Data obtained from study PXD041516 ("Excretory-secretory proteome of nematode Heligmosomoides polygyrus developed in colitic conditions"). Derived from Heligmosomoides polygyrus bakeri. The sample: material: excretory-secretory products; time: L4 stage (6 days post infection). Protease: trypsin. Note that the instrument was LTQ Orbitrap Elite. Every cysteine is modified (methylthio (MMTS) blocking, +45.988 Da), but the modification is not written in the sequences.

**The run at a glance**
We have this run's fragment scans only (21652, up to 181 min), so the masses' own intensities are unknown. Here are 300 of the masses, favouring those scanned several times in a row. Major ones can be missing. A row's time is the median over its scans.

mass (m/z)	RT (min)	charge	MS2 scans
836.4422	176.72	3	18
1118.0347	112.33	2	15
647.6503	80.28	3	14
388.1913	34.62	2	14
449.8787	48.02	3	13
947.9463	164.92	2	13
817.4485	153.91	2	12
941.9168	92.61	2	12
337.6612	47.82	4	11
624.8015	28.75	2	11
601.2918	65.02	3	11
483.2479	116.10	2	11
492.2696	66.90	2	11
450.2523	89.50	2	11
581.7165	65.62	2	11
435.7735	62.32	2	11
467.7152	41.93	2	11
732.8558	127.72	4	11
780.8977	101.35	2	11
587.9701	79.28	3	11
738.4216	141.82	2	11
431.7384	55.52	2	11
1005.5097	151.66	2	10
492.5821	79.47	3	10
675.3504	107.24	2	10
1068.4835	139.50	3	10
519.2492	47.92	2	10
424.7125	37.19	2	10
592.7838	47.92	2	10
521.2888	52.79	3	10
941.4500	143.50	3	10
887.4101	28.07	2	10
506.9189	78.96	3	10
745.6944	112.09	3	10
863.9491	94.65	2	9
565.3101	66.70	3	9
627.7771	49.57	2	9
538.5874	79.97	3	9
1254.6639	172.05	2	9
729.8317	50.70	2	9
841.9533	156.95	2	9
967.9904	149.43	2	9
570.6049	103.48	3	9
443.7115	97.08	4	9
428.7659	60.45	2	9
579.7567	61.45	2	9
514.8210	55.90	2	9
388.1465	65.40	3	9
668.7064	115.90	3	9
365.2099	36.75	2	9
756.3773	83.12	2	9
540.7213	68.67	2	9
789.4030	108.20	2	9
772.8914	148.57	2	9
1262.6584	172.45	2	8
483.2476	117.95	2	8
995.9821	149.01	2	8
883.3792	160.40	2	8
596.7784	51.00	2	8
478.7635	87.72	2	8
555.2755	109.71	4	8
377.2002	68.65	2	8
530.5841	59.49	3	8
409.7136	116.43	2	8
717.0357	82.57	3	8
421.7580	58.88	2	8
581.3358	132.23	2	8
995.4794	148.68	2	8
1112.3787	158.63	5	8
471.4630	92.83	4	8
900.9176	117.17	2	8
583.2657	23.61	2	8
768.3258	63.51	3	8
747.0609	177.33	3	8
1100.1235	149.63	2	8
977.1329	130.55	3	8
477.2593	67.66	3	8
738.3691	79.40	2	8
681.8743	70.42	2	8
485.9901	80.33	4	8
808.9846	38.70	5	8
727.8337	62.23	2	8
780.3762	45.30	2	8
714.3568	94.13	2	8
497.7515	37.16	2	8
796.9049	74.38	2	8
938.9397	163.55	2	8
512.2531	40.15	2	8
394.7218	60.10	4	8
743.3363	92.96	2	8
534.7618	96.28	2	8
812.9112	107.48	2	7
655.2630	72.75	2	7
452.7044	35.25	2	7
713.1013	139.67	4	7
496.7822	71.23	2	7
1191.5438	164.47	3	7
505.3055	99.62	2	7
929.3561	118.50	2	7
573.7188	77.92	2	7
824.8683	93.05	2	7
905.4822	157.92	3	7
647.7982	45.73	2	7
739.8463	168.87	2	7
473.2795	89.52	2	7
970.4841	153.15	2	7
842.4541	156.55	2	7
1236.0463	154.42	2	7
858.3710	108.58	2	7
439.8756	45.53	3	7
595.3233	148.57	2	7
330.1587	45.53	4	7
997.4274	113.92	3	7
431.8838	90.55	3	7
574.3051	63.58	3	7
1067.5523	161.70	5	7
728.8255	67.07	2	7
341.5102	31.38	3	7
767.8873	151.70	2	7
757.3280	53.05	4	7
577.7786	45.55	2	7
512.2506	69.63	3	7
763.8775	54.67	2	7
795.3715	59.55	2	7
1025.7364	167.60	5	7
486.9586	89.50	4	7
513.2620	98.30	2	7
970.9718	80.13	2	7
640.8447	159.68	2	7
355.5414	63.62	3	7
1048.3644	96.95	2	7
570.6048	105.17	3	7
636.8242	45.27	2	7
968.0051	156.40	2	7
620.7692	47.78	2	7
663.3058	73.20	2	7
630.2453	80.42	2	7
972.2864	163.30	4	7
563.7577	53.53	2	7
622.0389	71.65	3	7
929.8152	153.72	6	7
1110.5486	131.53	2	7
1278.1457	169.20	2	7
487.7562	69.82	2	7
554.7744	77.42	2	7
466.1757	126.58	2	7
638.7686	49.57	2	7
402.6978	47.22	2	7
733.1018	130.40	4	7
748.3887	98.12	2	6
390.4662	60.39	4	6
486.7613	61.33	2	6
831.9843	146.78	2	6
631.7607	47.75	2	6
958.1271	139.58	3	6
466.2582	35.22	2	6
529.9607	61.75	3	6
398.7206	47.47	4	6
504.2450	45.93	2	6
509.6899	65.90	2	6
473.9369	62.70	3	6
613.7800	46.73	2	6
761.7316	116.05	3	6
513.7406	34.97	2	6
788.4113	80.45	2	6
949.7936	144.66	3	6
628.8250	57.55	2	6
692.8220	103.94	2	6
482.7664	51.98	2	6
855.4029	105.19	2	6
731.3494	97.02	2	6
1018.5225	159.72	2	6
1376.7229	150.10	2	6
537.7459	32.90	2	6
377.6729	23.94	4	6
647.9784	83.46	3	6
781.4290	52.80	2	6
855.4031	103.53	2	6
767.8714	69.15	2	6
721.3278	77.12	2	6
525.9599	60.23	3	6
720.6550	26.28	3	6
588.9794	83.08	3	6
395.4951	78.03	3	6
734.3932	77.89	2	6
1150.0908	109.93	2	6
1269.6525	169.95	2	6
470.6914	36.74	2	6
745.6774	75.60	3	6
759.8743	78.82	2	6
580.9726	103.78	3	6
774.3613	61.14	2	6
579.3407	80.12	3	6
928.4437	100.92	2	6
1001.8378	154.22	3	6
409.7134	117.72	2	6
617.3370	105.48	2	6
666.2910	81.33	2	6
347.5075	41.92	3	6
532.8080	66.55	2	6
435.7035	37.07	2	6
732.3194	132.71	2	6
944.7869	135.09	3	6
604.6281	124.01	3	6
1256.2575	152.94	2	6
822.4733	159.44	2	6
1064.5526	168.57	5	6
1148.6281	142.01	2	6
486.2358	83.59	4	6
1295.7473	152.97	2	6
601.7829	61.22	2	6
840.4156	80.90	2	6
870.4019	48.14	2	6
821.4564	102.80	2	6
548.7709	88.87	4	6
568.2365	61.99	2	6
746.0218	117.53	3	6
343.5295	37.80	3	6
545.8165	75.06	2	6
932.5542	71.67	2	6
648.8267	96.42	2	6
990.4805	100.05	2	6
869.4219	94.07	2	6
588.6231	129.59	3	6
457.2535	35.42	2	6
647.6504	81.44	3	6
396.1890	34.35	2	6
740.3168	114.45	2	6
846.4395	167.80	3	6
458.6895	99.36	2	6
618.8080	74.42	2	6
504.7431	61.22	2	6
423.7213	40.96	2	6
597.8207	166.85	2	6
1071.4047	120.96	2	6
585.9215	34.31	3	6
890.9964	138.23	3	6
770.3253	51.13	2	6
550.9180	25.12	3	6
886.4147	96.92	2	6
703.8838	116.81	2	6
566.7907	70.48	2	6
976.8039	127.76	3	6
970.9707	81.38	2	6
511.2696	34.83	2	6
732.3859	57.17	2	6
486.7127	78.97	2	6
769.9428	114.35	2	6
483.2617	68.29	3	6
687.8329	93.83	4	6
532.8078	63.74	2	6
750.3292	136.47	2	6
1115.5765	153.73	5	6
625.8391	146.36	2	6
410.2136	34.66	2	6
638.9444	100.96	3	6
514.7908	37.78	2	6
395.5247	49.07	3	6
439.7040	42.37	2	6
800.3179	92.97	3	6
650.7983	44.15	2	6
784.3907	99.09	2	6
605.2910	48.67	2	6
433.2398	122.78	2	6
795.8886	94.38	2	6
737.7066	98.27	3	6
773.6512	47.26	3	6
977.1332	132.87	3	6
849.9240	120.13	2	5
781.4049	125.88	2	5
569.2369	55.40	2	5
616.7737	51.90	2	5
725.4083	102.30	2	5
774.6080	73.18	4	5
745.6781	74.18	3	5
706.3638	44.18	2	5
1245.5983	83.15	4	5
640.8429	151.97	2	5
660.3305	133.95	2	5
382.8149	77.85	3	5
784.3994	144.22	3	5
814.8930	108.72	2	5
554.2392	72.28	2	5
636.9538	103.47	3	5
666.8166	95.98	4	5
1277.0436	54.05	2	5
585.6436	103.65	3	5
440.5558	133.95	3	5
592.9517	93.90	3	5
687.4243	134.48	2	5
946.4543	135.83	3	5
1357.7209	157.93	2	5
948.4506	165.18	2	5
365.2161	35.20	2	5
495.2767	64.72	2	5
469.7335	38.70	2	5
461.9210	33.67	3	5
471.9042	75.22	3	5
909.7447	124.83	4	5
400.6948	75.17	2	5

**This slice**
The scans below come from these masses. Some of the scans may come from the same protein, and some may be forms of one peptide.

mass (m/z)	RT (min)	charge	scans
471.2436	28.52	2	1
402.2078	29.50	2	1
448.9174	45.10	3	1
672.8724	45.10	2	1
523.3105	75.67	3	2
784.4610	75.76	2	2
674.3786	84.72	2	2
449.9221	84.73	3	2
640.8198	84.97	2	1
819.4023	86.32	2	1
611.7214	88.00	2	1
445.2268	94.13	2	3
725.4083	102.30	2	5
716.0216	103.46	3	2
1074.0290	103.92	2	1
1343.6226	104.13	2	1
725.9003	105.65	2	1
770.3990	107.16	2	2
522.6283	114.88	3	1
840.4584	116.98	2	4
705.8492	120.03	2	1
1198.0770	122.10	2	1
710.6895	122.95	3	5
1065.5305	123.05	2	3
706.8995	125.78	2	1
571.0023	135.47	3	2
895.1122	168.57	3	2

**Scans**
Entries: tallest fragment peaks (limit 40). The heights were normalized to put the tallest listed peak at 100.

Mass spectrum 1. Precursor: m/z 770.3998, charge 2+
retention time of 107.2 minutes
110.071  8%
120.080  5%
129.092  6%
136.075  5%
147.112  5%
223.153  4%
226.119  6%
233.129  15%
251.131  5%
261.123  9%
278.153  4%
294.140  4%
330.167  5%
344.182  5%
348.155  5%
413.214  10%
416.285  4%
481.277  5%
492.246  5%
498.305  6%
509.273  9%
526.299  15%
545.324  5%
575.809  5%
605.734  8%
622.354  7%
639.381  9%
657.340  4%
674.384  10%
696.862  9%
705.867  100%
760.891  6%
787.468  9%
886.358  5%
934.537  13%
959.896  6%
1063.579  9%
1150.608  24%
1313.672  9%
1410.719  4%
Putative peptide: GAPYSEFIEELRK selected as M+1 (99%)
From: ADF-H domain-containing protein (HPBE_LOCUS12570, A0A3P8A8R3)
Matched peaks: [(120.08, "Imm-F"), (136.08, "Imm-Y"), (147.11, "y1"), (226.12, "b3"), (233.13, "internal PY-CO"), (261.12, "internal PY"), (348.16, "internal PYS"), (575.81, "y9^2"), (657.34, "y10^2"), (674.38, "y5"), (696.86, "y11-H2O^2"), (705.87, "y11^2"), (760.89, "parent-H2O^2"), (787.47, "y6"), (934.54, "y7"), (1063.58, "y8"), (1150.61, "y9"), (1313.67, "y10"), (1410.72, "y11")]

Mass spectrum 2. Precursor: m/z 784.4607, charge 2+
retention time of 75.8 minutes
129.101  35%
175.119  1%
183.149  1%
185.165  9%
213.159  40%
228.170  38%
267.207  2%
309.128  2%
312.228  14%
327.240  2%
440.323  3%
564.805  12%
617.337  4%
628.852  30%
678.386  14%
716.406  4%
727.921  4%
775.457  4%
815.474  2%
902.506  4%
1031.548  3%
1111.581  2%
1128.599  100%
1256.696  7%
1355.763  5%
Putative peptide: IVVKPESVVTLNNR (75%)
Matched peaks: [(175.12, "y1"), (185.17, "a2"), (213.16, "b2"), (228.17, "internal VK"), (312.23, "b3"), (327.24, "internal VVK"), (440.32, "b4"), (564.81, "y10^2"), (617.34, "y5"), (628.85, "y11^2"), (678.39, "y12^2"), (716.41, "y6"), (727.92, "y13^2"), (775.46, "parent-H2O^2"), (815.47, "y7"), (902.51, "y8"), (1031.55, "y9"), (1111.58, "y10-NH3"), (1128.60, "y10"), (1256.70, "y11"), (1355.76, "y12")]

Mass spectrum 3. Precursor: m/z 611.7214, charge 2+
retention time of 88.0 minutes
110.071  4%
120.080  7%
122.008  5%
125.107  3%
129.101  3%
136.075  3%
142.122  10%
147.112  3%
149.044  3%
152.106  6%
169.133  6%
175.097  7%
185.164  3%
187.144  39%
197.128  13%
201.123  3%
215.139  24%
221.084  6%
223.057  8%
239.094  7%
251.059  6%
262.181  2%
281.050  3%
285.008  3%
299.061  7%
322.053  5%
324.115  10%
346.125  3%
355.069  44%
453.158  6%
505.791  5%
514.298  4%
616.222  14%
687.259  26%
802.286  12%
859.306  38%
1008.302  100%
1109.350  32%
Putative peptide: LTCGDAYECR (99%)
From: EB domain-containing protein (HPBE_LOCUS14065, A0A183FZB0)
Matched peaks: [(136.08, "Imm-Y"), (187.14, "a2"), (197.13, "b2-H2O"), (215.14, "b2"), (322.05, "internal CGD"), (324.12, "y2"), (346.13, "b3-H2O"), (453.16, "y3"), (616.22, "y4"), (687.26, "y5"), (802.29, "y6"), (859.31, "y7"), (1008.30, "y8"), (1109.35, "y9")]

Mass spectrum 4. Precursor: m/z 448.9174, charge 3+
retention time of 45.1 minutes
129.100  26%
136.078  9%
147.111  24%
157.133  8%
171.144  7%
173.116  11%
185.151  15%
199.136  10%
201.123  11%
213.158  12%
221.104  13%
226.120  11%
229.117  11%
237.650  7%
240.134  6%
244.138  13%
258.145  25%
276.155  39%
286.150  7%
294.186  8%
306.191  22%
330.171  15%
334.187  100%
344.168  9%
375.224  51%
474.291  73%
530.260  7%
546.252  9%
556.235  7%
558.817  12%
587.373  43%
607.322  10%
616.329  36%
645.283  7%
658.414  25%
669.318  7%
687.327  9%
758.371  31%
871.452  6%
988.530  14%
Putative peptide: IDKNDTAIVVEK (99%)
From: ADF-H domain-containing protein (HPBE_LOCUS12570, A0A3P8A8R3)
Matched peaks: [(147.11, "y1"), (201.12, "a2"), (213.16, "internal IV"), (229.12, "b2"), (237.65, "y4^2"), (258.15, "y2-H2O"), (276.16, "y2"), (294.19, "y5^2"), (344.17, "b6^2"), (375.22, "y3"), (474.29, "y4"), (558.82, "y10^2"), (587.37, "y5"), (607.32, "y11-H2O^2"), (616.33, "y11^2"), (658.41, "y6"), (669.32, "b6-H2O"), (687.33, "b6"), (758.37, "b7"), (871.45, "b8"), (988.53, "y9")]

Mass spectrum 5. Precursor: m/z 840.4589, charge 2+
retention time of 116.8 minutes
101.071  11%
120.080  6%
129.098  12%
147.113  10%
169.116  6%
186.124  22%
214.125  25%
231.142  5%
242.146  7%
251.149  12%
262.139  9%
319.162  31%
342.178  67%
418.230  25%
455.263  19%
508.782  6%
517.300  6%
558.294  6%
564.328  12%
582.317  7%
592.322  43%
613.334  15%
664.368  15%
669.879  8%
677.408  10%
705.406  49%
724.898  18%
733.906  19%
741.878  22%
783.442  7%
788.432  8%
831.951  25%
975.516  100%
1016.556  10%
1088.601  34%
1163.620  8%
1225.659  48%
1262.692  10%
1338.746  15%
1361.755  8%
Putative peptide: NVQIHLPVDFVVGDK (99%)
From: Phosphoglycerate kinase (HPBE_LOCUS20431, A0A183GDT5)
Matched peaks: [(101.07, "Imm-Q"), (120.08, "Imm-F"), (147.11, "y1"), (186.12, "a2"), (251.15, "internal IH"), (262.14, "y2"), (319.16, "y3"), (342.18, "b3"), (418.23, "y4"), (455.26, "b4"), (508.78, "b9^2"), (517.30, "y5"), (558.29, "internal PVDFV"), (564.33, "a5"), (582.32, "b10^2"), (592.32, "b5"), (613.33, "y11^2"), (664.37, "y6"), (669.88, "y12^2"), (677.41, "a6"), (705.41, "b6"), (724.90, "y13-H2O^2"), (733.91, "y13^2"), (783.44, "y14^2"), (831.95, "parent-NH3^2"), (975.52, "y9"), (1016.56, "b9"), (1088.60, "y10"), (1163.62, "b10"), (1225.66, "y11"), (1262.69, "b11"), (1338.75, "y12"), (1361.76, "b12")]

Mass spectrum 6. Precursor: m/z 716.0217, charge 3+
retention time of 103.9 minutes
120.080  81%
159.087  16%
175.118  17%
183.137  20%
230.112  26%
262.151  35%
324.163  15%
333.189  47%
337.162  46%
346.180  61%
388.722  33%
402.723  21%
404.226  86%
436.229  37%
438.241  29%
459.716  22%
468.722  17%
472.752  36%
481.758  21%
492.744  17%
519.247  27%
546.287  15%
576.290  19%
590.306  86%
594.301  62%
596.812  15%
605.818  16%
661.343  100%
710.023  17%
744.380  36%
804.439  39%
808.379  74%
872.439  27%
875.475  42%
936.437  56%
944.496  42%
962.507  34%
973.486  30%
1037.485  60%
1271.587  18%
Putative peptide: AQHVGTPIASFTQM(ox)AWAASR (99%)
From: SCP domain-containing protein (HPBE_LOCUS4593, A0A183FE39)
Matched peaks: [(120.08, "Imm-F"), (175.12, "y1"), (230.11, "internal TQ"), (262.15, "y2"), (333.19, "y3"), (337.16, "b3"), (346.18, "b7^2"), (402.72, "b8^2"), (404.23, "y4"), (436.23, "b4"), (438.24, "b9^2"), (459.72, "y8-H2O^2"), (468.72, "y8^2"), (472.75, "b10-H2O^2"), (481.76, "b10^2"), (519.25, "y9^2"), (546.29, "b11-H2O^2"), (576.29, "b6-H2O"), (590.31, "y5"), (594.30, "b6"), (596.81, "b12-H2O^2"), (605.82, "b12^2"), (661.34, "y6"), (710.02, "parent-H2O^3"), (744.38, "y7-CH4SO"), (804.44, "b8"), (808.38, "y7"), (872.44, "y8-CH4SO"), (875.48, "b9"), (936.44, "y8"), (944.50, "b10-H2O"), (962.51, "b10"), (973.49, "y9-CH4SO"), (1037.49, "y9"), (1271.59, "y11")]

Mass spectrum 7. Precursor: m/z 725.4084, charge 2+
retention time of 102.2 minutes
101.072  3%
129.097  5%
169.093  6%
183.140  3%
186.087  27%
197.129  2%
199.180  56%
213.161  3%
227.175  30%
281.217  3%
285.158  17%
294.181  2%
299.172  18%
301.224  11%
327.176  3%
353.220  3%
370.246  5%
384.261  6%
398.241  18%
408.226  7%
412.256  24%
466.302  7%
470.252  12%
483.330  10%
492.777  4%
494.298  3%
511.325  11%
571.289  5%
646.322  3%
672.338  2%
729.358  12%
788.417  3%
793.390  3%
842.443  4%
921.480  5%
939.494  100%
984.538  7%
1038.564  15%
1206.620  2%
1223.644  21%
Putative peptide: LIGQVPIGTYNFK (99%)
From: SCP domain-containing protein (HPBE_LOCUS4593, A0A183FE39)
Matched peaks: [(101.07, "Imm-Q"), (186.09, "internal GQ"), (197.13, "internal VP"), (199.18, "a2"), (227.18, "b2"), (285.16, "internal GQV"), (294.18, "y2"), (299.17, "internal IGQ"), (384.26, "a4"), (398.24, "internal IGQV"), (408.23, "y3"), (412.26, "b4"), (470.25, "y8^2"), (483.33, "a5"), (494.30, "b5-NH3"), (511.33, "b5"), (571.29, "y4"), (646.32, "internal PIGTYN"), (672.34, "y5"), (729.36, "y6"), (842.44, "y7"), (921.48, "y8-H2O"), (939.49, "y8"), (1038.56, "y9"), (1206.62, "y11-NH3"), (1223.64, "y11")]

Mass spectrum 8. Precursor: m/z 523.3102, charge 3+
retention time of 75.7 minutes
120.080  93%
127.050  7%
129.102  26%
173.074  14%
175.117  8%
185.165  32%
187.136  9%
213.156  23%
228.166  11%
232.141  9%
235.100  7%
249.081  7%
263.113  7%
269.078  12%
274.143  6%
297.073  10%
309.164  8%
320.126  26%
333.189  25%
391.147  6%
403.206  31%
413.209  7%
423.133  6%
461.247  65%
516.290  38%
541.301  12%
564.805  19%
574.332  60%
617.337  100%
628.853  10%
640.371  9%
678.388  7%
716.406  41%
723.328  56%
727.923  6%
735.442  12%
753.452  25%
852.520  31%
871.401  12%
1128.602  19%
Putative peptide: IVVKPESVVTLNNR (75%)
Matched peaks: [(175.12, "y1"), (185.17, "a2"), (403.21, "y3"), (516.29, "y4"), (564.81, "y10^2"), (617.34, "y5"), (628.85, "y11^2"), (678.39, "y12^2"), (716.41, "y6"), (727.92, "y13^2"), (735.44, "b7-H2O"), (753.45, "b7"), (852.52, "b8"), (1128.60, "y10")]

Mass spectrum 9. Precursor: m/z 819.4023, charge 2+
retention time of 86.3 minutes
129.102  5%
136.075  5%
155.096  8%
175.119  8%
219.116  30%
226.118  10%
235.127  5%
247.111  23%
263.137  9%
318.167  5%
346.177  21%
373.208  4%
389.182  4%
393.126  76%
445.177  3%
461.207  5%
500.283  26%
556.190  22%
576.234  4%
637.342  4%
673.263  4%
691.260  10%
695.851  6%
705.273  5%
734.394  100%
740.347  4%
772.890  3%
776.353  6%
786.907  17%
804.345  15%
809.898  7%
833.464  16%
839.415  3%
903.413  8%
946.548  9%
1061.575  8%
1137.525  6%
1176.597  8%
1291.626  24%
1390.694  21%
Putative peptide: FAGWDDIVPVDFTR (99%)
From: Gelsolin-like domain-containing protein (HPBE_LOCUS15820, A0A3P7ZXV9)
Matched peaks: [(175.12, "y1"), (219.12, "b2"), (637.34, "y5"), (734.39, "y6"), (833.46, "y7"), (946.55, "y8"), (1061.58, "y9"), (1176.60, "y10")]

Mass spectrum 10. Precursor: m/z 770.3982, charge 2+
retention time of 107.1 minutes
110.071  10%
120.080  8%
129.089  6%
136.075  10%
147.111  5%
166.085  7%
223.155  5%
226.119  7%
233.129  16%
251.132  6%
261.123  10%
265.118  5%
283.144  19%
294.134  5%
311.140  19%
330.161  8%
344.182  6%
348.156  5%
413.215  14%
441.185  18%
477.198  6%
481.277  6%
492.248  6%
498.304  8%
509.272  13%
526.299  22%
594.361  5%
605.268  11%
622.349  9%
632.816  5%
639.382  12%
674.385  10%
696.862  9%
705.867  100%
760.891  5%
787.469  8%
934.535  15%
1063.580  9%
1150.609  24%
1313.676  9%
Putative peptide: GAPYSEFIEELRK selected as M+1 (99%)
From: ADF-H domain-containing protein (HPBE_LOCUS12570, A0A3P8A8R3)
Matched peaks: [(120.08, "Imm-F"), (136.08, "Imm-Y"), (147.11, "y1"), (226.12, "b3"), (233.13, "internal PY-CO"), (261.12, "internal PY"), (348.16, "internal PYS"), (477.20, "internal PYSE"), (674.39, "y5"), (696.86, "y11-H2O^2"), (705.87, "y11^2"), (760.89, "parent-H2O^2"), (787.47, "y6"), (934.54, "y7"), (1063.58, "y8"), (1150.61, "y9"), (1313.68, "y10")]

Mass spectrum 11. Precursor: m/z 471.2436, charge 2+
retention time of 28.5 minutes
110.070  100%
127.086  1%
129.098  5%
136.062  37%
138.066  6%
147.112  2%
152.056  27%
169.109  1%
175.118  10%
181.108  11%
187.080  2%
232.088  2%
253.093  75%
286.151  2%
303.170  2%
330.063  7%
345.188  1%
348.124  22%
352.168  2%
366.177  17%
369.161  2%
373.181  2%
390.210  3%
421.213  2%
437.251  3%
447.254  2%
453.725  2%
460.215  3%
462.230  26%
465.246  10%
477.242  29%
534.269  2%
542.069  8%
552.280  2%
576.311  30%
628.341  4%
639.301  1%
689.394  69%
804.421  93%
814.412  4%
Putative peptide: HDLVSSQR (99%)
From: ADF-H domain-containing protein (HPBE_LOCUS12570, A0A3P8A8R3)
Matched peaks: [(110.07, "Imm-H"), (175.12, "y1"), (253.09, "b2"), (286.15, "y2-NH3"), (366.18, "b3"), (373.18, "y3-NH3"), (390.21, "y3"), (437.25, "a4"), (460.22, "y4-NH3"), (465.25, "b4"), (477.24, "y4"), (534.27, "b5-H2O"), (552.28, "b5"), (576.31, "y5"), (689.39, "y6"), (804.42, "y7")]

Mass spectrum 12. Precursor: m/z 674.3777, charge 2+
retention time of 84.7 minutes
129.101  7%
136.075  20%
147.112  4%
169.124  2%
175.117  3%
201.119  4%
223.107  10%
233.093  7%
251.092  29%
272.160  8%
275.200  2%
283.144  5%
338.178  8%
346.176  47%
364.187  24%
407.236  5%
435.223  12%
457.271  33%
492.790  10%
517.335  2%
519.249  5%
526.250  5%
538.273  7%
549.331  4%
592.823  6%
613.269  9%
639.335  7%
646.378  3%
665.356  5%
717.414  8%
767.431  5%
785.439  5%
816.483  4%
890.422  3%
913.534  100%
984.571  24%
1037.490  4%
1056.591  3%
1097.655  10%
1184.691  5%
Putative peptide: YSLAPVAEELKK (99%)
From: Phosphoglycerate kinase (HPBE_LOCUS20431, A0A183GDT5)
Matched peaks: [(129.10, "y1-H2O"), (136.08, "Imm-Y"), (147.11, "y1"), (223.11, "a2"), (233.09, "b2-H2O"), (272.16, "internal SLA"), (346.18, "b3-H2O"), (364.19, "b3"), (435.22, "b4"), (457.27, "y8^2"), (492.79, "y9^2"), (517.34, "y4"), (526.25, "internal PVAEE"), (549.33, "y10^2"), (639.34, "internal PVAEEL"), (646.38, "y5"), (717.41, "y6"), (816.48, "y7"), (913.53, "y8"), (984.57, "y9"), (1097.66, "y10"), (1184.69, "y11")]

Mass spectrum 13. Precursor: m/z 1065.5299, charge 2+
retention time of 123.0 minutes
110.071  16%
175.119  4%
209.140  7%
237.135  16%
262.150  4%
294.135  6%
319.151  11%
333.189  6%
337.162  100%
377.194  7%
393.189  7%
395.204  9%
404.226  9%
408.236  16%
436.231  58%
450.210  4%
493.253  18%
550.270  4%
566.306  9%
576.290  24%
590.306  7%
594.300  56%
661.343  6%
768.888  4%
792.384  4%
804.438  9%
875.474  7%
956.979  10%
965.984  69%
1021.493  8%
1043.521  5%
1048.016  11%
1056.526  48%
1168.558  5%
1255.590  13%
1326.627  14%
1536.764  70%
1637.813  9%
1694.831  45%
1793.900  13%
Relative to scan 6, the neutral mass is about 16.00 Da lighter. The peaks in common include scan 6's b8, b9, y1, y2, y3, y4, y5 and y6. Shifted by that mass: scan 6's y7 to 792.38, y9 to 1021.49, y11 to 1255.59.
Putative peptide: AQHVGTPIASFTQMAWAASR (99%)
From: SCP domain-containing protein (HPBE_LOCUS4593, A0A183FE39)
Matched peaks: [(110.07, "Imm-H"), (175.12, "y1"), (209.14, "internal HV-CO"), (237.14, "internal HV"), (262.15, "y2"), (319.15, "b3-H2O"), (333.19, "y3"), (337.16, "b3"), (395.20, "internal HVGT"), (404.23, "y4"), (408.24, "a4"), (436.23, "b4"), (493.25, "b5"), (566.31, "a6"), (576.29, "b6-H2O"), (590.31, "y5"), (594.30, "b6"), (661.34, "y6"), (768.89, "y14^2"), (792.38, "y7"), (804.44, "b8"), (875.47, "b9"), (956.98, "y18-H2O^2"), (965.98, "y18^2"), (1021.49, "y9"), (1056.53, "parent-H2O^2"), (1168.56, "y10"), (1255.59, "y11"), (1326.63, "y12"), (1536.76, "y14"), (1637.81, "y15"), (1694.83, "y16"), (1793.90, "y17")]

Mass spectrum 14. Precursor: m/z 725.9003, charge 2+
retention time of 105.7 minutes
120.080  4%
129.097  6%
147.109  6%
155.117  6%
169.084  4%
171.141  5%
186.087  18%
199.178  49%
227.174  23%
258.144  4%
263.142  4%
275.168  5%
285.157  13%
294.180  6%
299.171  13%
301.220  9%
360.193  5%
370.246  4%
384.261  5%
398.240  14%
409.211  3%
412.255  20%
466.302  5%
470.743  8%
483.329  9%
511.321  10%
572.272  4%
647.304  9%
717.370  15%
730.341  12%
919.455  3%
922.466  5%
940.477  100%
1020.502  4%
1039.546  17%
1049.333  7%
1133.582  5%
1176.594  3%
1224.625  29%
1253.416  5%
Against scan 7, the neutral mass is about 0.98 Da heavier. Recurring here: that scan's b2, b4, b5 and y2. Moved by the same mass, divided by the ion's charge: that scan's y3 to 409.21, y4 to 572.27, y6 to 730.34, y8 to 940.48, y8^2 to 470.74.
Putative peptide: LIGQVPIGTYN(deam)FK (98%)
From: SCP domain-containing protein (HPBE_LOCUS4593, A0A183FE39)
Matched peaks: [(120.08, "Imm-F"), (186.09, "internal GQ"), (199.18, "a2"), (227.17, "b2"), (285.16, "internal GQV"), (294.18, "y2"), (299.17, "internal IGQ"), (384.26, "a4"), (398.24, "internal IGQV"), (409.21, "y3"), (412.26, "b4"), (470.74, "y8^2"), (483.33, "a5"), (511.32, "b5"), (572.27, "y4"), (647.30, "internal PIGTYN(deam)"), (730.34, "y6"), (922.47, "y8-H2O"), (940.48, "y8"), (1039.55, "y9"), (1224.63, "y11")]

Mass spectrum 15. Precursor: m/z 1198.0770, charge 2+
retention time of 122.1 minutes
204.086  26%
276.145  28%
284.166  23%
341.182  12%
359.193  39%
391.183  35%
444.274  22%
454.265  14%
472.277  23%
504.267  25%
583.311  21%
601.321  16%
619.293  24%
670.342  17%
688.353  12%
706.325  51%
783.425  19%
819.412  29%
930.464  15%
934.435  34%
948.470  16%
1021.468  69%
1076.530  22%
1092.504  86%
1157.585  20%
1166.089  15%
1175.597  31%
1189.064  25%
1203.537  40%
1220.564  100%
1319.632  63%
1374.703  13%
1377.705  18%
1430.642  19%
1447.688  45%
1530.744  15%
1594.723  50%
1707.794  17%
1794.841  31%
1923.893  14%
Putative peptide: STLGLESLM(ox)QVQASDLSDLDEK (99%)
From: ADF-H domain-containing protein (HPBE_LOCUS12570, A0A3P8A8R3)
Matched peaks: [(341.18, "b4-H2O"), (359.19, "b4"), (391.18, "y3"), (454.27, "b5-H2O"), (472.28, "b5"), (504.27, "y4"), (583.31, "b6-H2O"), (601.32, "b6"), (619.29, "y5"), (670.34, "b7-H2O"), (688.35, "b7"), (706.33, "y6"), (783.43, "b8-H2O"), (819.41, "y7"), (930.46, "b9-H2O"), (934.44, "y8"), (948.47, "b9"), (1021.47, "y9"), (1076.53, "b10"), (1092.50, "y10"), (1157.59, "b11-H2O"), (1166.09, "parent-CH4SO^2"), (1175.60, "b11"), (1189.06, "parent-H2O^2"), (1203.54, "y11-NH3"), (1220.56, "y11"), (1319.63, "y12"), (1374.70, "b13"), (1447.69, "y13"), (1594.72, "y14"), (1794.84, "y16"), (1923.89, "y17")]

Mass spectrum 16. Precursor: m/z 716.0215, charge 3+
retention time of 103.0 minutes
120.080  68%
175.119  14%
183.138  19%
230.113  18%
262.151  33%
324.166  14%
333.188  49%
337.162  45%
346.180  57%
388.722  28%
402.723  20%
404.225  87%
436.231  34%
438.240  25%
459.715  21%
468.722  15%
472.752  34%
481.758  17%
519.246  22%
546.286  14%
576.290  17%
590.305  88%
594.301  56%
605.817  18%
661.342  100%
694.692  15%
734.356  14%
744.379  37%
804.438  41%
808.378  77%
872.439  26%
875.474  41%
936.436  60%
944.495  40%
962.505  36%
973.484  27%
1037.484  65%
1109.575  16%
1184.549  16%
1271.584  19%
Same precursor as scan 6. The peaks in common include that scan's y5, y6, y7, y8, y8^2, y9, y9^2 and y11.
Putative peptide: AQHVGTPIASFTQM(ox)AWAASR (99%)
From: SCP domain-containing protein (HPBE_LOCUS4593, A0A183FE39)
Matched peaks: [(120.08, "Imm-F"), (175.12, "y1"), (230.11, "internal TQ"), (262.15, "y2"), (333.19, "y3"), (337.16, "b3"), (346.18, "b7^2"), (402.72, "b8^2"), (404.23, "y4"), (436.23, "b4"), (438.24, "b9^2"), (459.72, "y8-H2O^2"), (468.72, "y8^2"), (472.75, "b10-H2O^2"), (481.76, "b10^2"), (519.25, "y9^2"), (546.29, "b11-H2O^2"), (576.29, "b6-H2O"), (590.31, "y5"), (594.30, "b6"), (605.82, "b12^2"), (661.34, "y6"), (694.69, "parent-CH4SO^3"), (734.36, "b14-H2O^2"), (744.38, "y7-CH4SO"), (804.44, "b8"), (808.38, "y7"), (872.44, "y8-CH4SO"), (875.47, "b9"), (936.44, "y8"), (944.50, "b10-H2O"), (962.51, "b10"), (973.48, "y9-CH4SO"), (1037.48, "y9"), (1109.58, "b11"), (1184.55, "y10"), (1271.58, "y11")]

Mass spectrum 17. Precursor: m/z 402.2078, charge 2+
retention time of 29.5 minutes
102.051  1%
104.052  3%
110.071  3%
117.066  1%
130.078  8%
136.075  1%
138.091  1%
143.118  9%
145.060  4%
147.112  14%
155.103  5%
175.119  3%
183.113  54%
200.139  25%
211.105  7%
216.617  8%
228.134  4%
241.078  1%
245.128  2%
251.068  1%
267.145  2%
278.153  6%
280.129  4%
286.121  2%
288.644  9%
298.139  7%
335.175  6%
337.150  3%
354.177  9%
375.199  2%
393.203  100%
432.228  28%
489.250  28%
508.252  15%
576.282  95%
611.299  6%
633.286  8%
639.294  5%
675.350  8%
Putative peptide: QVSGPGMK (99%)
From: SCP domain-containing protein (HPBE_LOCUS4593, A0A183FE39)
Matched peaks: [(104.05, "Imm-M"), (117.07, "internal SG-CO"), (145.06, "internal SG"), (147.11, "y1"), (200.14, "a2"), (211.11, "b2-NH3"), (216.62, "y4^2"), (228.13, "b2"), (245.13, "y5^2"), (278.15, "y2"), (280.13, "y6-NH3^2"), (286.12, "internal PGM"), (288.64, "y6^2"), (298.14, "b3-NH3"), (335.18, "y3"), (354.18, "b4-H2O"), (393.20, "parent-H2O^2"), (432.23, "y4"), (489.25, "y5"), (508.25, "b6-H2O"), (576.28, "y6"), (639.29, "b7-H2O"), (675.35, "y7")]

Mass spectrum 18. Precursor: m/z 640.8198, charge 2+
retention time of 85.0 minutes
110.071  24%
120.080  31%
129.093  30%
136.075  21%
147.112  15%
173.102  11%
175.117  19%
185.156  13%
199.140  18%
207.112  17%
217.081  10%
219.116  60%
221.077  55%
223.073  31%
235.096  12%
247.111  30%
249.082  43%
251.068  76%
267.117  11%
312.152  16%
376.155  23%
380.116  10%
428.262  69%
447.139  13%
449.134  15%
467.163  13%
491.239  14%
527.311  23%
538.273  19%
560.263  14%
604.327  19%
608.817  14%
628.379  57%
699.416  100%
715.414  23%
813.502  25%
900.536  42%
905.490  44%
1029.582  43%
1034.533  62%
Putative peptide: M(ox)VESTIINMAR (99%)
From: DUF4129 domain-containing protein (A0A183FBP2)
Matched peaks: [(175.12, "y1"), (219.12, "a2"), (247.11, "b2"), (376.16, "b3"), (491.24, "y4"), (604.33, "y5"), (905.49, "y8"), (1034.53, "y9")]

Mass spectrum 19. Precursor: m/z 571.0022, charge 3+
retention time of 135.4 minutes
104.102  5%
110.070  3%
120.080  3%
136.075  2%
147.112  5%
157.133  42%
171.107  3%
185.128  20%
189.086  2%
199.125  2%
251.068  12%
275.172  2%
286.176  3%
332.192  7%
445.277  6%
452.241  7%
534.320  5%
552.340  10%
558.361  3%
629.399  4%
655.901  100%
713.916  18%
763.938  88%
Putative peptide: ALTDPARPFLAILGGAK (99%)
From: Phosphoglycerate kinase (HPBE_LOCUS20431, A0A183GDT5)
Matched peaks: [(120.08, "Imm-F"), (147.11, "y1"), (157.13, "a2"), (185.13, "b2"), (275.17, "y3"), (286.18, "b3"), (332.19, "y4"), (445.28, "y5"), (558.36, "y6"), (629.40, "y7"), (655.90, "y13^2"), (763.94, "y15^2")]

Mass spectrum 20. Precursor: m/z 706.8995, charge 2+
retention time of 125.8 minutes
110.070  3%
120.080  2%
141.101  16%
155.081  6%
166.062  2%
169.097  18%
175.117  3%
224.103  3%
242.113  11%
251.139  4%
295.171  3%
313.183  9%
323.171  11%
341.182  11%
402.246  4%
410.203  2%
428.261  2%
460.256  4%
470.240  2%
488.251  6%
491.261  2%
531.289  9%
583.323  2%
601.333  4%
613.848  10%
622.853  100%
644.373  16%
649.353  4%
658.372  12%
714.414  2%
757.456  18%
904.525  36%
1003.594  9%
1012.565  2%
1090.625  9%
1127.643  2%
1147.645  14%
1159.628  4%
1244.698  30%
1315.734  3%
Putative peptide: PAPGSVFLLENLR (99%)
From: Phosphoglycerate kinase (HPBE_LOCUS20431, A0A183GDT5)
Matched peaks: [(120.08, "Imm-F"), (141.10, "a2"), (155.08, "internal PG"), (169.10, "b2"), (175.12, "y1"), (224.10, "internal PGS-H2O"), (242.11, "internal PGS"), (323.17, "b4"), (341.18, "internal PGSV"), (402.25, "y3"), (410.20, "b5"), (488.25, "internal PGSVF"), (491.26, "b6-H2O"), (531.29, "y4"), (601.33, "internal PGSVFL"), (613.85, "y11-H2O^2"), (622.85, "y11^2"), (644.37, "y5"), (658.37, "y12^2"), (757.46, "y6"), (904.53, "y7"), (1003.59, "y8"), (1090.63, "y9"), (1147.65, "y10"), (1244.70, "y11"), (1315.73, "y12")]

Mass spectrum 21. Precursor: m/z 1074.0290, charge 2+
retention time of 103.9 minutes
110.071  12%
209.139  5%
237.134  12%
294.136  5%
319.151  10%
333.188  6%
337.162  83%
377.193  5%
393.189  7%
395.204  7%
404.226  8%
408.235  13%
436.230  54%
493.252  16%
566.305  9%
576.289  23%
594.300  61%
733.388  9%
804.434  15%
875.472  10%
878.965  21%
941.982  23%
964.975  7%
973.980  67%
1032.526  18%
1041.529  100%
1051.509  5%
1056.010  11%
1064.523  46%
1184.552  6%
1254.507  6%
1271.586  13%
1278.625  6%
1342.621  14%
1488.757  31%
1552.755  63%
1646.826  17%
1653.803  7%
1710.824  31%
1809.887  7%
Putative peptide: AQHVGTPIASFTQM(ox)AWAASR selected as M+1 (85%) / AQHVGTPIASFTQMAW(ox)AASR selected as M+1 (10%)
Localization is not certain.
From: SCP domain-containing protein (HPBE_LOCUS4593, A0A183FE39)
Matched peaks for the leading candidate: [(110.07, "Imm-H"), (209.14, "internal HV-CO"), (237.13, "internal HV"), (319.15, "b3-H2O"), (333.19, "y3"), (337.16, "b3"), (395.20, "internal HVGT"), (404.23, "y4"), (408.24, "a4"), (436.23, "b4"), (493.25, "b5"), (566.31, "a6"), (576.29, "b6-H2O"), (594.30, "b6"), (804.43, "b8"), (875.47, "b9"), (941.98, "y18-CH4SO^2"), (964.98, "y18-H2O^2"), (973.98, "y18^2"), (1041.53, "parent-CH4SO^2"), (1064.52, "parent-H2O^2"), (1184.55, "y10"), (1271.59, "y11"), (1278.63, "y12-CH4SO"), (1342.62, "y12"), (1488.76, "y14-CH4SO"), (1552.76, "y14"), (1646.83, "y16-CH4SO"), (1653.80, "y15"), (1710.82, "y16"), (1809.89, "y17")]

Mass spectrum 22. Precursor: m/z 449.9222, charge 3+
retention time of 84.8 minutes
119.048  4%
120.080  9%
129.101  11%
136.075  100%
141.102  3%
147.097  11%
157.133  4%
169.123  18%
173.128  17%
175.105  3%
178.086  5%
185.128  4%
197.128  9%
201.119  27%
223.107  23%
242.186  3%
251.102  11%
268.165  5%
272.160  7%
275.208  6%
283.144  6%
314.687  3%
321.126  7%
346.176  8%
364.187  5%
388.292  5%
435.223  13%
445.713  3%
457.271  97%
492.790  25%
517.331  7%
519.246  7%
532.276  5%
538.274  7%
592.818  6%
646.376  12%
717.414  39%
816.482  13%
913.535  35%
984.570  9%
The same neutral mass as scan 12, at another charge and at about the same time. The peaks in common include scan 12's y4, y5, y6, y7, y8, y8^2, y9 and y9^2.
Putative peptide: YSLAPVAEELKK (99%)
From: Phosphoglycerate kinase (HPBE_LOCUS20431, A0A183GDT5)
Matched peaks: [(129.10, "y1-H2O"), (136.08, "Imm-Y"), (157.13, "internal LA-CO"), (185.13, "internal LA"), (197.13, "internal PV"), (223.11, "a2"), (242.19, "internal LK"), (251.10, "b2"), (268.17, "internal APV"), (272.16, "internal SLA"), (275.21, "y2"), (314.69, "y5-H2O^2"), (346.18, "b3-H2O"), (364.19, "b3"), (388.29, "y3"), (435.22, "b4"), (457.27, "y8^2"), (492.79, "y9^2"), (517.33, "y4"), (532.28, "b5"), (592.82, "b11-NH3^2"), (646.38, "y5"), (717.41, "y6"), (816.48, "y7"), (913.54, "y8"), (984.57, "y9")]

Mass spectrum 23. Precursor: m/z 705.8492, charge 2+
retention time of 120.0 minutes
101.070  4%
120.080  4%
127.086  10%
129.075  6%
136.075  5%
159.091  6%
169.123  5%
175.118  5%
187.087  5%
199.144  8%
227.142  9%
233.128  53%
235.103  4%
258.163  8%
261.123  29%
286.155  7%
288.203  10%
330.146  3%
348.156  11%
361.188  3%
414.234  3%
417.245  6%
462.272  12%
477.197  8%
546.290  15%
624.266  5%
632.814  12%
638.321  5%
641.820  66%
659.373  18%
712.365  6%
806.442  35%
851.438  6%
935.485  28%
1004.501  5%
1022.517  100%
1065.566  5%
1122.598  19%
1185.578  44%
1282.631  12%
Putative peptide: GAPYSEFIEELR (99%)
From: ADF-H domain-containing protein (HPBE_LOCUS12570, A0A3P8A8R3)
Matched peaks: [(101.07, "a2"), (120.08, "Imm-F"), (136.08, "Imm-Y"), (175.12, "y1"), (233.13, "internal PY-CO"), (261.12, "internal PY"), (288.20, "y2"), (330.15, "internal PYS-H2O"), (348.16, "internal PYS"), (417.25, "y3"), (477.20, "internal PYSE"), (546.29, "y4"), (624.27, "internal PYSEF"), (632.81, "y10-H2O^2"), (641.82, "y10^2"), (659.37, "y5"), (806.44, "y6"), (935.49, "y7"), (1004.50, "y8-H2O"), (1022.52, "y8"), (1185.58, "y9"), (1282.63, "y10")]

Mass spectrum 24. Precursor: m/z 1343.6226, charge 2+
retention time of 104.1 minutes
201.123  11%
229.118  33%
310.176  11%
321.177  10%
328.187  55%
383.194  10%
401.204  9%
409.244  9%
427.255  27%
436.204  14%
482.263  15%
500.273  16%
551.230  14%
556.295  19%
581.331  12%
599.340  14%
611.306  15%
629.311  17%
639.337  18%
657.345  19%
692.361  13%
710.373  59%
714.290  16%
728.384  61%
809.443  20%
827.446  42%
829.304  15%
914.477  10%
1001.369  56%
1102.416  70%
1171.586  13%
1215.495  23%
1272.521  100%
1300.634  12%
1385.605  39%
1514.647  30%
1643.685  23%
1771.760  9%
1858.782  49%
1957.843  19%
Putative peptide: EVVVETAVSQEELGLTGDDYDDSSK selected as M+1 (99%)
From: ADF-H domain-containing protein (HPBE_LOCUS12570, A0A3P8A8R3)
Matched peaks: [(201.12, "a2"), (229.12, "b2"), (310.18, "b3-H2O"), (321.18, "y3"), (328.19, "b3"), (401.20, "internal VETA"), (409.24, "b4-H2O"), (427.26, "b4"), (436.20, "y4"), (551.23, "y5"), (556.30, "b5"), (639.34, "b6-H2O"), (657.35, "b6"), (710.37, "b7-H2O"), (714.29, "y6"), (728.38, "b7"), (809.44, "b8-H2O"), (827.45, "b8"), (914.48, "b9"), (1001.37, "y9"), (1102.42, "y10"), (1171.59, "b11"), (1215.50, "y11"), (1272.52, "y12"), (1300.63, "b12"), (1385.61, "y13"), (1514.65, "y14"), (1643.69, "y15"), (1771.76, "y16"), (1858.78, "y17"), (1957.84, "y18")]

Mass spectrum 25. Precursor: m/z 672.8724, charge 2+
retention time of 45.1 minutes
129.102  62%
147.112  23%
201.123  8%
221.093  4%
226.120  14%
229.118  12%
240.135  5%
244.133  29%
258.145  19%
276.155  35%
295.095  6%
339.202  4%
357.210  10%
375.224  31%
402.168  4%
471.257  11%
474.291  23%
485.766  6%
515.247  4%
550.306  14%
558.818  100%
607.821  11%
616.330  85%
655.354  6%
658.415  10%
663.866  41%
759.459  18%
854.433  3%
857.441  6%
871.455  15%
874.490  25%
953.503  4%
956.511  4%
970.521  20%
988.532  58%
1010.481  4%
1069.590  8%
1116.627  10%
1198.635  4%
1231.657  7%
The same neutral mass as scan 4, in a different charge state and at about the same time. The peaks in common include scan 4's y1, y2, y3, y4, y6, y9, y10^2 and y11^2.
Putative peptide: IDKNDTAIVVEK (99%)
From: ADF-H domain-containing protein (HPBE_LOCUS12570, A0A3P8A8R3)
Matched peaks: [(129.10, "y1-H2O"), (147.11, "y1"), (201.12, "a2"), (229.12, "b2"), (258.15, "y2-H2O"), (276.16, "y2"), (339.20, "b3-H2O"), (357.21, "b3"), (375.22, "y3"), (471.26, "b4"), (474.29, "y4"), (485.77, "b9^2"), (550.31, "y10-NH3^2"), (558.82, "y10^2"), (607.82, "y11-NH3^2"), (616.33, "y11^2"), (658.42, "y6"), (663.87, "parent-H2O^2"), (759.46, "y7"), (854.43, "b8-NH3"), (871.46, "b8"), (874.49, "y8"), (953.50, "b9-NH3"), (970.52, "b9"), (988.53, "y9"), (1069.59, "b10"), (1116.63, "y10"), (1198.64, "b11"), (1231.66, "y11")]

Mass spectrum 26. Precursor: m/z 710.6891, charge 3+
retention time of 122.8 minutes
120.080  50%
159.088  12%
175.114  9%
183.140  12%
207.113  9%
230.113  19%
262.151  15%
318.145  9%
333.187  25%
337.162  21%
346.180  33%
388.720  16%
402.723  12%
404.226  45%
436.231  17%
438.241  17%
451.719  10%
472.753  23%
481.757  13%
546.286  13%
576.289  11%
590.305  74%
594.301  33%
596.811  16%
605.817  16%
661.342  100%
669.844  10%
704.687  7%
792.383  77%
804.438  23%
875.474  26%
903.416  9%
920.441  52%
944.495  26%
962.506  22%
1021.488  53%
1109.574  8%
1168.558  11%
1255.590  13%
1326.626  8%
Same neutral mass as scan 13, in a different charge state and at about the same time. Shared peaks include that scan's y4, y5, y6, y7, y9, y10, y11 and y12.
Putative peptide: AQHVGTPIASFTQMAWAASR (99%)
From: SCP domain-containing protein (HPBE_LOCUS4593, A0A183FE39)
Matched peaks: [(120.08, "Imm-F"), (230.11, "internal TQ"), (262.15, "y2"), (333.19, "y3"), (337.16, "b3"), (346.18, "b7^2"), (402.72, "b8^2"), (404.23, "y4"), (436.23, "b4"), (438.24, "b9^2"), (451.72, "y8-H2O^2"), (472.75, "b10-H2O^2"), (481.76, "b10^2"), (546.29, "b11-H2O^2"), (576.29, "b6-H2O"), (590.31, "y5"), (594.30, "b6"), (596.81, "b12-H2O^2"), (605.82, "b12^2"), (661.34, "y6"), (669.84, "b13^2"), (704.69, "parent-H2O^3"), (792.38, "y7"), (804.44, "b8"), (875.47, "b9"), (903.42, "y8-NH3"), (920.44, "y8"), (944.50, "b10-H2O"), (962.51, "b10"), (1021.49, "y9"), (1109.57, "b11"), (1168.56, "y10"), (1255.59, "y11"), (1326.63, "y12")]

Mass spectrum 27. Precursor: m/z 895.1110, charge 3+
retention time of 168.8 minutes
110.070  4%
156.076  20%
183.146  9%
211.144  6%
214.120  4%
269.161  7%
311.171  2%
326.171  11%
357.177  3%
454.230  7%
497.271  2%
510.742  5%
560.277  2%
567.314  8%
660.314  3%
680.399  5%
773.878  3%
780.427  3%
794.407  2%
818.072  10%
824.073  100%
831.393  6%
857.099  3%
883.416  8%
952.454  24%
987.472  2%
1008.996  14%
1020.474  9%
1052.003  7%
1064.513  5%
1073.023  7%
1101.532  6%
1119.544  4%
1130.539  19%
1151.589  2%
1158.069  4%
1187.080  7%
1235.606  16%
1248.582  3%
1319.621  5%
Putative peptide: GGVPLDQLIEDQVAEVHGDVDEVLH (99%)
From: Surface protein (HPBE_LOCUS6345, A0A183FHR4)
Matched peaks: [(110.07, "Imm-H"), (156.08, "y1"), (211.14, "internal PL"), (214.12, "b3"), (269.16, "y2"), (311.17, "b4"), (326.17, "internal PLD"), (357.18, "internal LDQ"), (454.23, "internal PLDQ"), (497.27, "y4"), (510.74, "y9^2"), (560.28, "y10^2"), (567.31, "internal PLDQL"), (660.31, "y12^2"), (680.40, "internal PLDQLI"), (773.88, "y14^2"), (780.43, "b8"), (824.07, "y22^3"), (831.39, "y15^2"), (857.10, "y23^3"), (883.42, "y8"), (952.45, "y17^2"), (1009.00, "y18^2"), (1020.47, "y9"), (1064.51, "y19-NH3^2"), (1073.02, "y19^2"), (1101.53, "y10-H2O"), (1119.54, "y10"), (1130.54, "y20^2"), (1187.08, "y21^2"), (1235.61, "y22^2"), (1248.58, "y11"), (1319.62, "y12")]

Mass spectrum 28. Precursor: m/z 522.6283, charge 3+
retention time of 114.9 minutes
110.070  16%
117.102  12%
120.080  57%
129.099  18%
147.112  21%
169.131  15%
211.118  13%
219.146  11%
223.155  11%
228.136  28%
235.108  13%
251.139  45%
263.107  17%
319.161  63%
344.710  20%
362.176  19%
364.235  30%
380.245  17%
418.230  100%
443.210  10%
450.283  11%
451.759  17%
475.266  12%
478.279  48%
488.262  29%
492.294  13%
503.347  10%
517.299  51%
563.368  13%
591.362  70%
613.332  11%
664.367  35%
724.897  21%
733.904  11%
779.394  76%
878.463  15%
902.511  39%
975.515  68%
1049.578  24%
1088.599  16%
Relative to scan 5, the neutral mass is about 114.04 Da lighter. The peaks in common include scan 5's y3, y4, y5, y6, y9, y10, y11^2 and y13^2. Moved by the same mass, divided by the ion's charge: that scan's b3 to 228.14 (b2 here), b5 to 478.28 (b4 here), b6 to 591.36 (b5 here), b9 to 902.51 (b8 here), b9^2 to 451.76 (b8^2 here).
Putative peptide: VQIHLPVDFVVGDK (99%)
From: Phosphoglycerate kinase (HPBE_LOCUS20431, A0A183GDT5)
Matched peaks: [(110.07, "Imm-H"), (120.08, "Imm-F"), (147.11, "y1"), (228.14, "b2"), (319.16, "y3"), (344.71, "b6^2"), (364.24, "internal IHL"), (418.23, "y4"), (450.28, "a4"), (451.76, "b8^2"), (478.28, "b4"), (488.26, "y9^2"), (492.29, "internal QIHL"), (517.30, "y5"), (563.37, "a5"), (591.36, "b5"), (613.33, "y11^2"), (664.37, "y6"), (724.90, "y13-H2O^2"), (733.90, "y13^2"), (779.39, "y7"), (878.46, "y8"), (902.51, "b8"), (975.52, "y9"), (1049.58, "b9"), (1088.60, "y10")]

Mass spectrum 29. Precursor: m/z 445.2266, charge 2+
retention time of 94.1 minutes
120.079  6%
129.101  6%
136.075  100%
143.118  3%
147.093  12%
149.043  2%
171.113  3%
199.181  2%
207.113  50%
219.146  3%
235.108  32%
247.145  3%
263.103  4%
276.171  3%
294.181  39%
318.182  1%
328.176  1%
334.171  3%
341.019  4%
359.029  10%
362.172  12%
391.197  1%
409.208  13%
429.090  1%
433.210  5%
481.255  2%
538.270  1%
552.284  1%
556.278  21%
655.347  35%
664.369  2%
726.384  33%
Putative peptide: YAVFDFK (99%)
From: ADF-H domain-containing protein (HPBE_LOCUS12570, A0A3P8A8R3)
Matched peaks: [(120.08, "Imm-F"), (129.10, "y1-H2O"), (136.08, "Imm-Y"), (143.12, "internal AV-CO"), (171.11, "internal AV"), (207.11, "a2"), (235.11, "b2"), (247.15, "internal VF"), (263.10, "internal FD"), (276.17, "y2-H2O"), (294.18, "y2"), (318.18, "internal AVF"), (328.18, "y5^2"), (362.17, "internal VFD"), (391.20, "y3-H2O"), (409.21, "y3"), (433.21, "internal AVFD"), (538.27, "y4-H2O"), (556.28, "y4"), (655.35, "y5"), (726.38, "y6")]

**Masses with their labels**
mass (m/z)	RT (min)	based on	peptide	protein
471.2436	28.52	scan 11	HDLVSSQR	ADF-H domain-containing protein (A0A3P8A8R3)
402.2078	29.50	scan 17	QVSGPGMK	SCP domain-containing protein (A0A183FE39)
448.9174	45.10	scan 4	IDKNDTAIVVEK	ADF-H domain-containing protein (A0A3P8A8R3)
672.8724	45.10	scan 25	IDKNDTAIVVEK	ADF-H domain-containing protein (A0A3P8A8R3)
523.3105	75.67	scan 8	IVVKPESVVTLNNR (uncertain)	-
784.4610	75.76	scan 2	IVVKPESVVTLNNR (uncertain)	-
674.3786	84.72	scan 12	YSLAPVAEELKK	Phosphoglycerate kinase (A0A183GDT5)
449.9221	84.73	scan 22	YSLAPVAEELKK	Phosphoglycerate kinase (A0A183GDT5)
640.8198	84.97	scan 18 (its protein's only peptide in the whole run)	M(ox)VESTIINMAR	DUF4129 domain-containing protein (A0A183FBP2) (rests on one peptide)
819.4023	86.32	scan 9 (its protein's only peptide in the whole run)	FAGWDDIVPVDFTR	Gelsolin-like domain-containing protein (A0A3P7ZXV9) (rests on one peptide)
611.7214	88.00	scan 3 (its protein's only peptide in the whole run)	LTCGDAYECR	EB domain-containing protein (A0A183FZB0) (rests on one peptide)
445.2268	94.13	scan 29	YAVFDFK	ADF-H domain-containing protein (A0A3P8A8R3)
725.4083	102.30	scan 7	LIGQVPIGTYNFK	SCP domain-containing protein (A0A183FE39)
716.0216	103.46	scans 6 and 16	AQHVGTPIASFTQM(ox)AWAASR	SCP domain-containing protein (A0A183FE39)
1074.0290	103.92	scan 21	AQHVGTPIASFTQM(ox)AWAASR selected as M+1 (site uncertain)	SCP domain-containing protein (A0A183FE39)
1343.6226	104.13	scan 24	EVVVETAVSQEELGLTGDDYDDSSK selected as M+1	ADF-H domain-containing protein (A0A3P8A8R3)
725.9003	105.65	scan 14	LIGQVPIGTYN(deam)FK	SCP domain-containing protein (A0A183FE39)
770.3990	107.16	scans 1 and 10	GAPYSEFIEELRK selected as M+1	ADF-H domain-containing protein (A0A3P8A8R3)
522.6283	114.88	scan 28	VQIHLPVDFVVGDK	Phosphoglycerate kinase (A0A183GDT5)
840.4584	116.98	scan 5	NVQIHLPVDFVVGDK	Phosphoglycerate kinase (A0A183GDT5)
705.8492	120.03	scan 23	GAPYSEFIEELR	ADF-H domain-containing protein (A0A3P8A8R3)
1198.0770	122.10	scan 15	STLGLESLM(ox)QVQASDLSDLDEK	ADF-H domain-containing protein (A0A3P8A8R3)
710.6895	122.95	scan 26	AQHVGTPIASFTQMAWAASR	SCP domain-containing protein (A0A183FE39)
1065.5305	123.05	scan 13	AQHVGTPIASFTQMAWAASR	SCP domain-containing protein (A0A183FE39)
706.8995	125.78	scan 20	PAPGSVFLLENLR	Phosphoglycerate kinase (A0A183GDT5)
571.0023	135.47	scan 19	ALTDPARPFLAILGGAK	Phosphoglycerate kinase (A0A183GDT5)
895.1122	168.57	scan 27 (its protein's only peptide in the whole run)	GGVPLDQLIEDQVAEVHGDVDEVLH	Surface protein (A0A183FHR4) (rests on one peptide)

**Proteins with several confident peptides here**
- Scans 1, 4, 10, 11, 15, 23, 24, 25 and 29: 7 peptides of ADF-H domain-containing protein (HPBE_LOCUS12570, A0A3P8A8R3). These scans cover residues 31-55, 77-83, 135-146, 151-163, 223-244 and 248-255 of its 256 residues.
- Scans 5, 12, 19, 20, 22 and 28: 5 peptides of Phosphoglycerate kinase (HPBE_LOCUS20431, A0A183GDT5). These scans cover residues 74-85, 109-121, 198-214 and 275-289 of its 415 residues.
- Scans 6, 7, 13, 14, 16, 17, 21 and 26: 3 peptides of SCP domain-containing protein (HPBE_LOCUS4593, A0A183FE39). These scans cover residues 310-322, 342-349 and 354-373 of its 449 residues.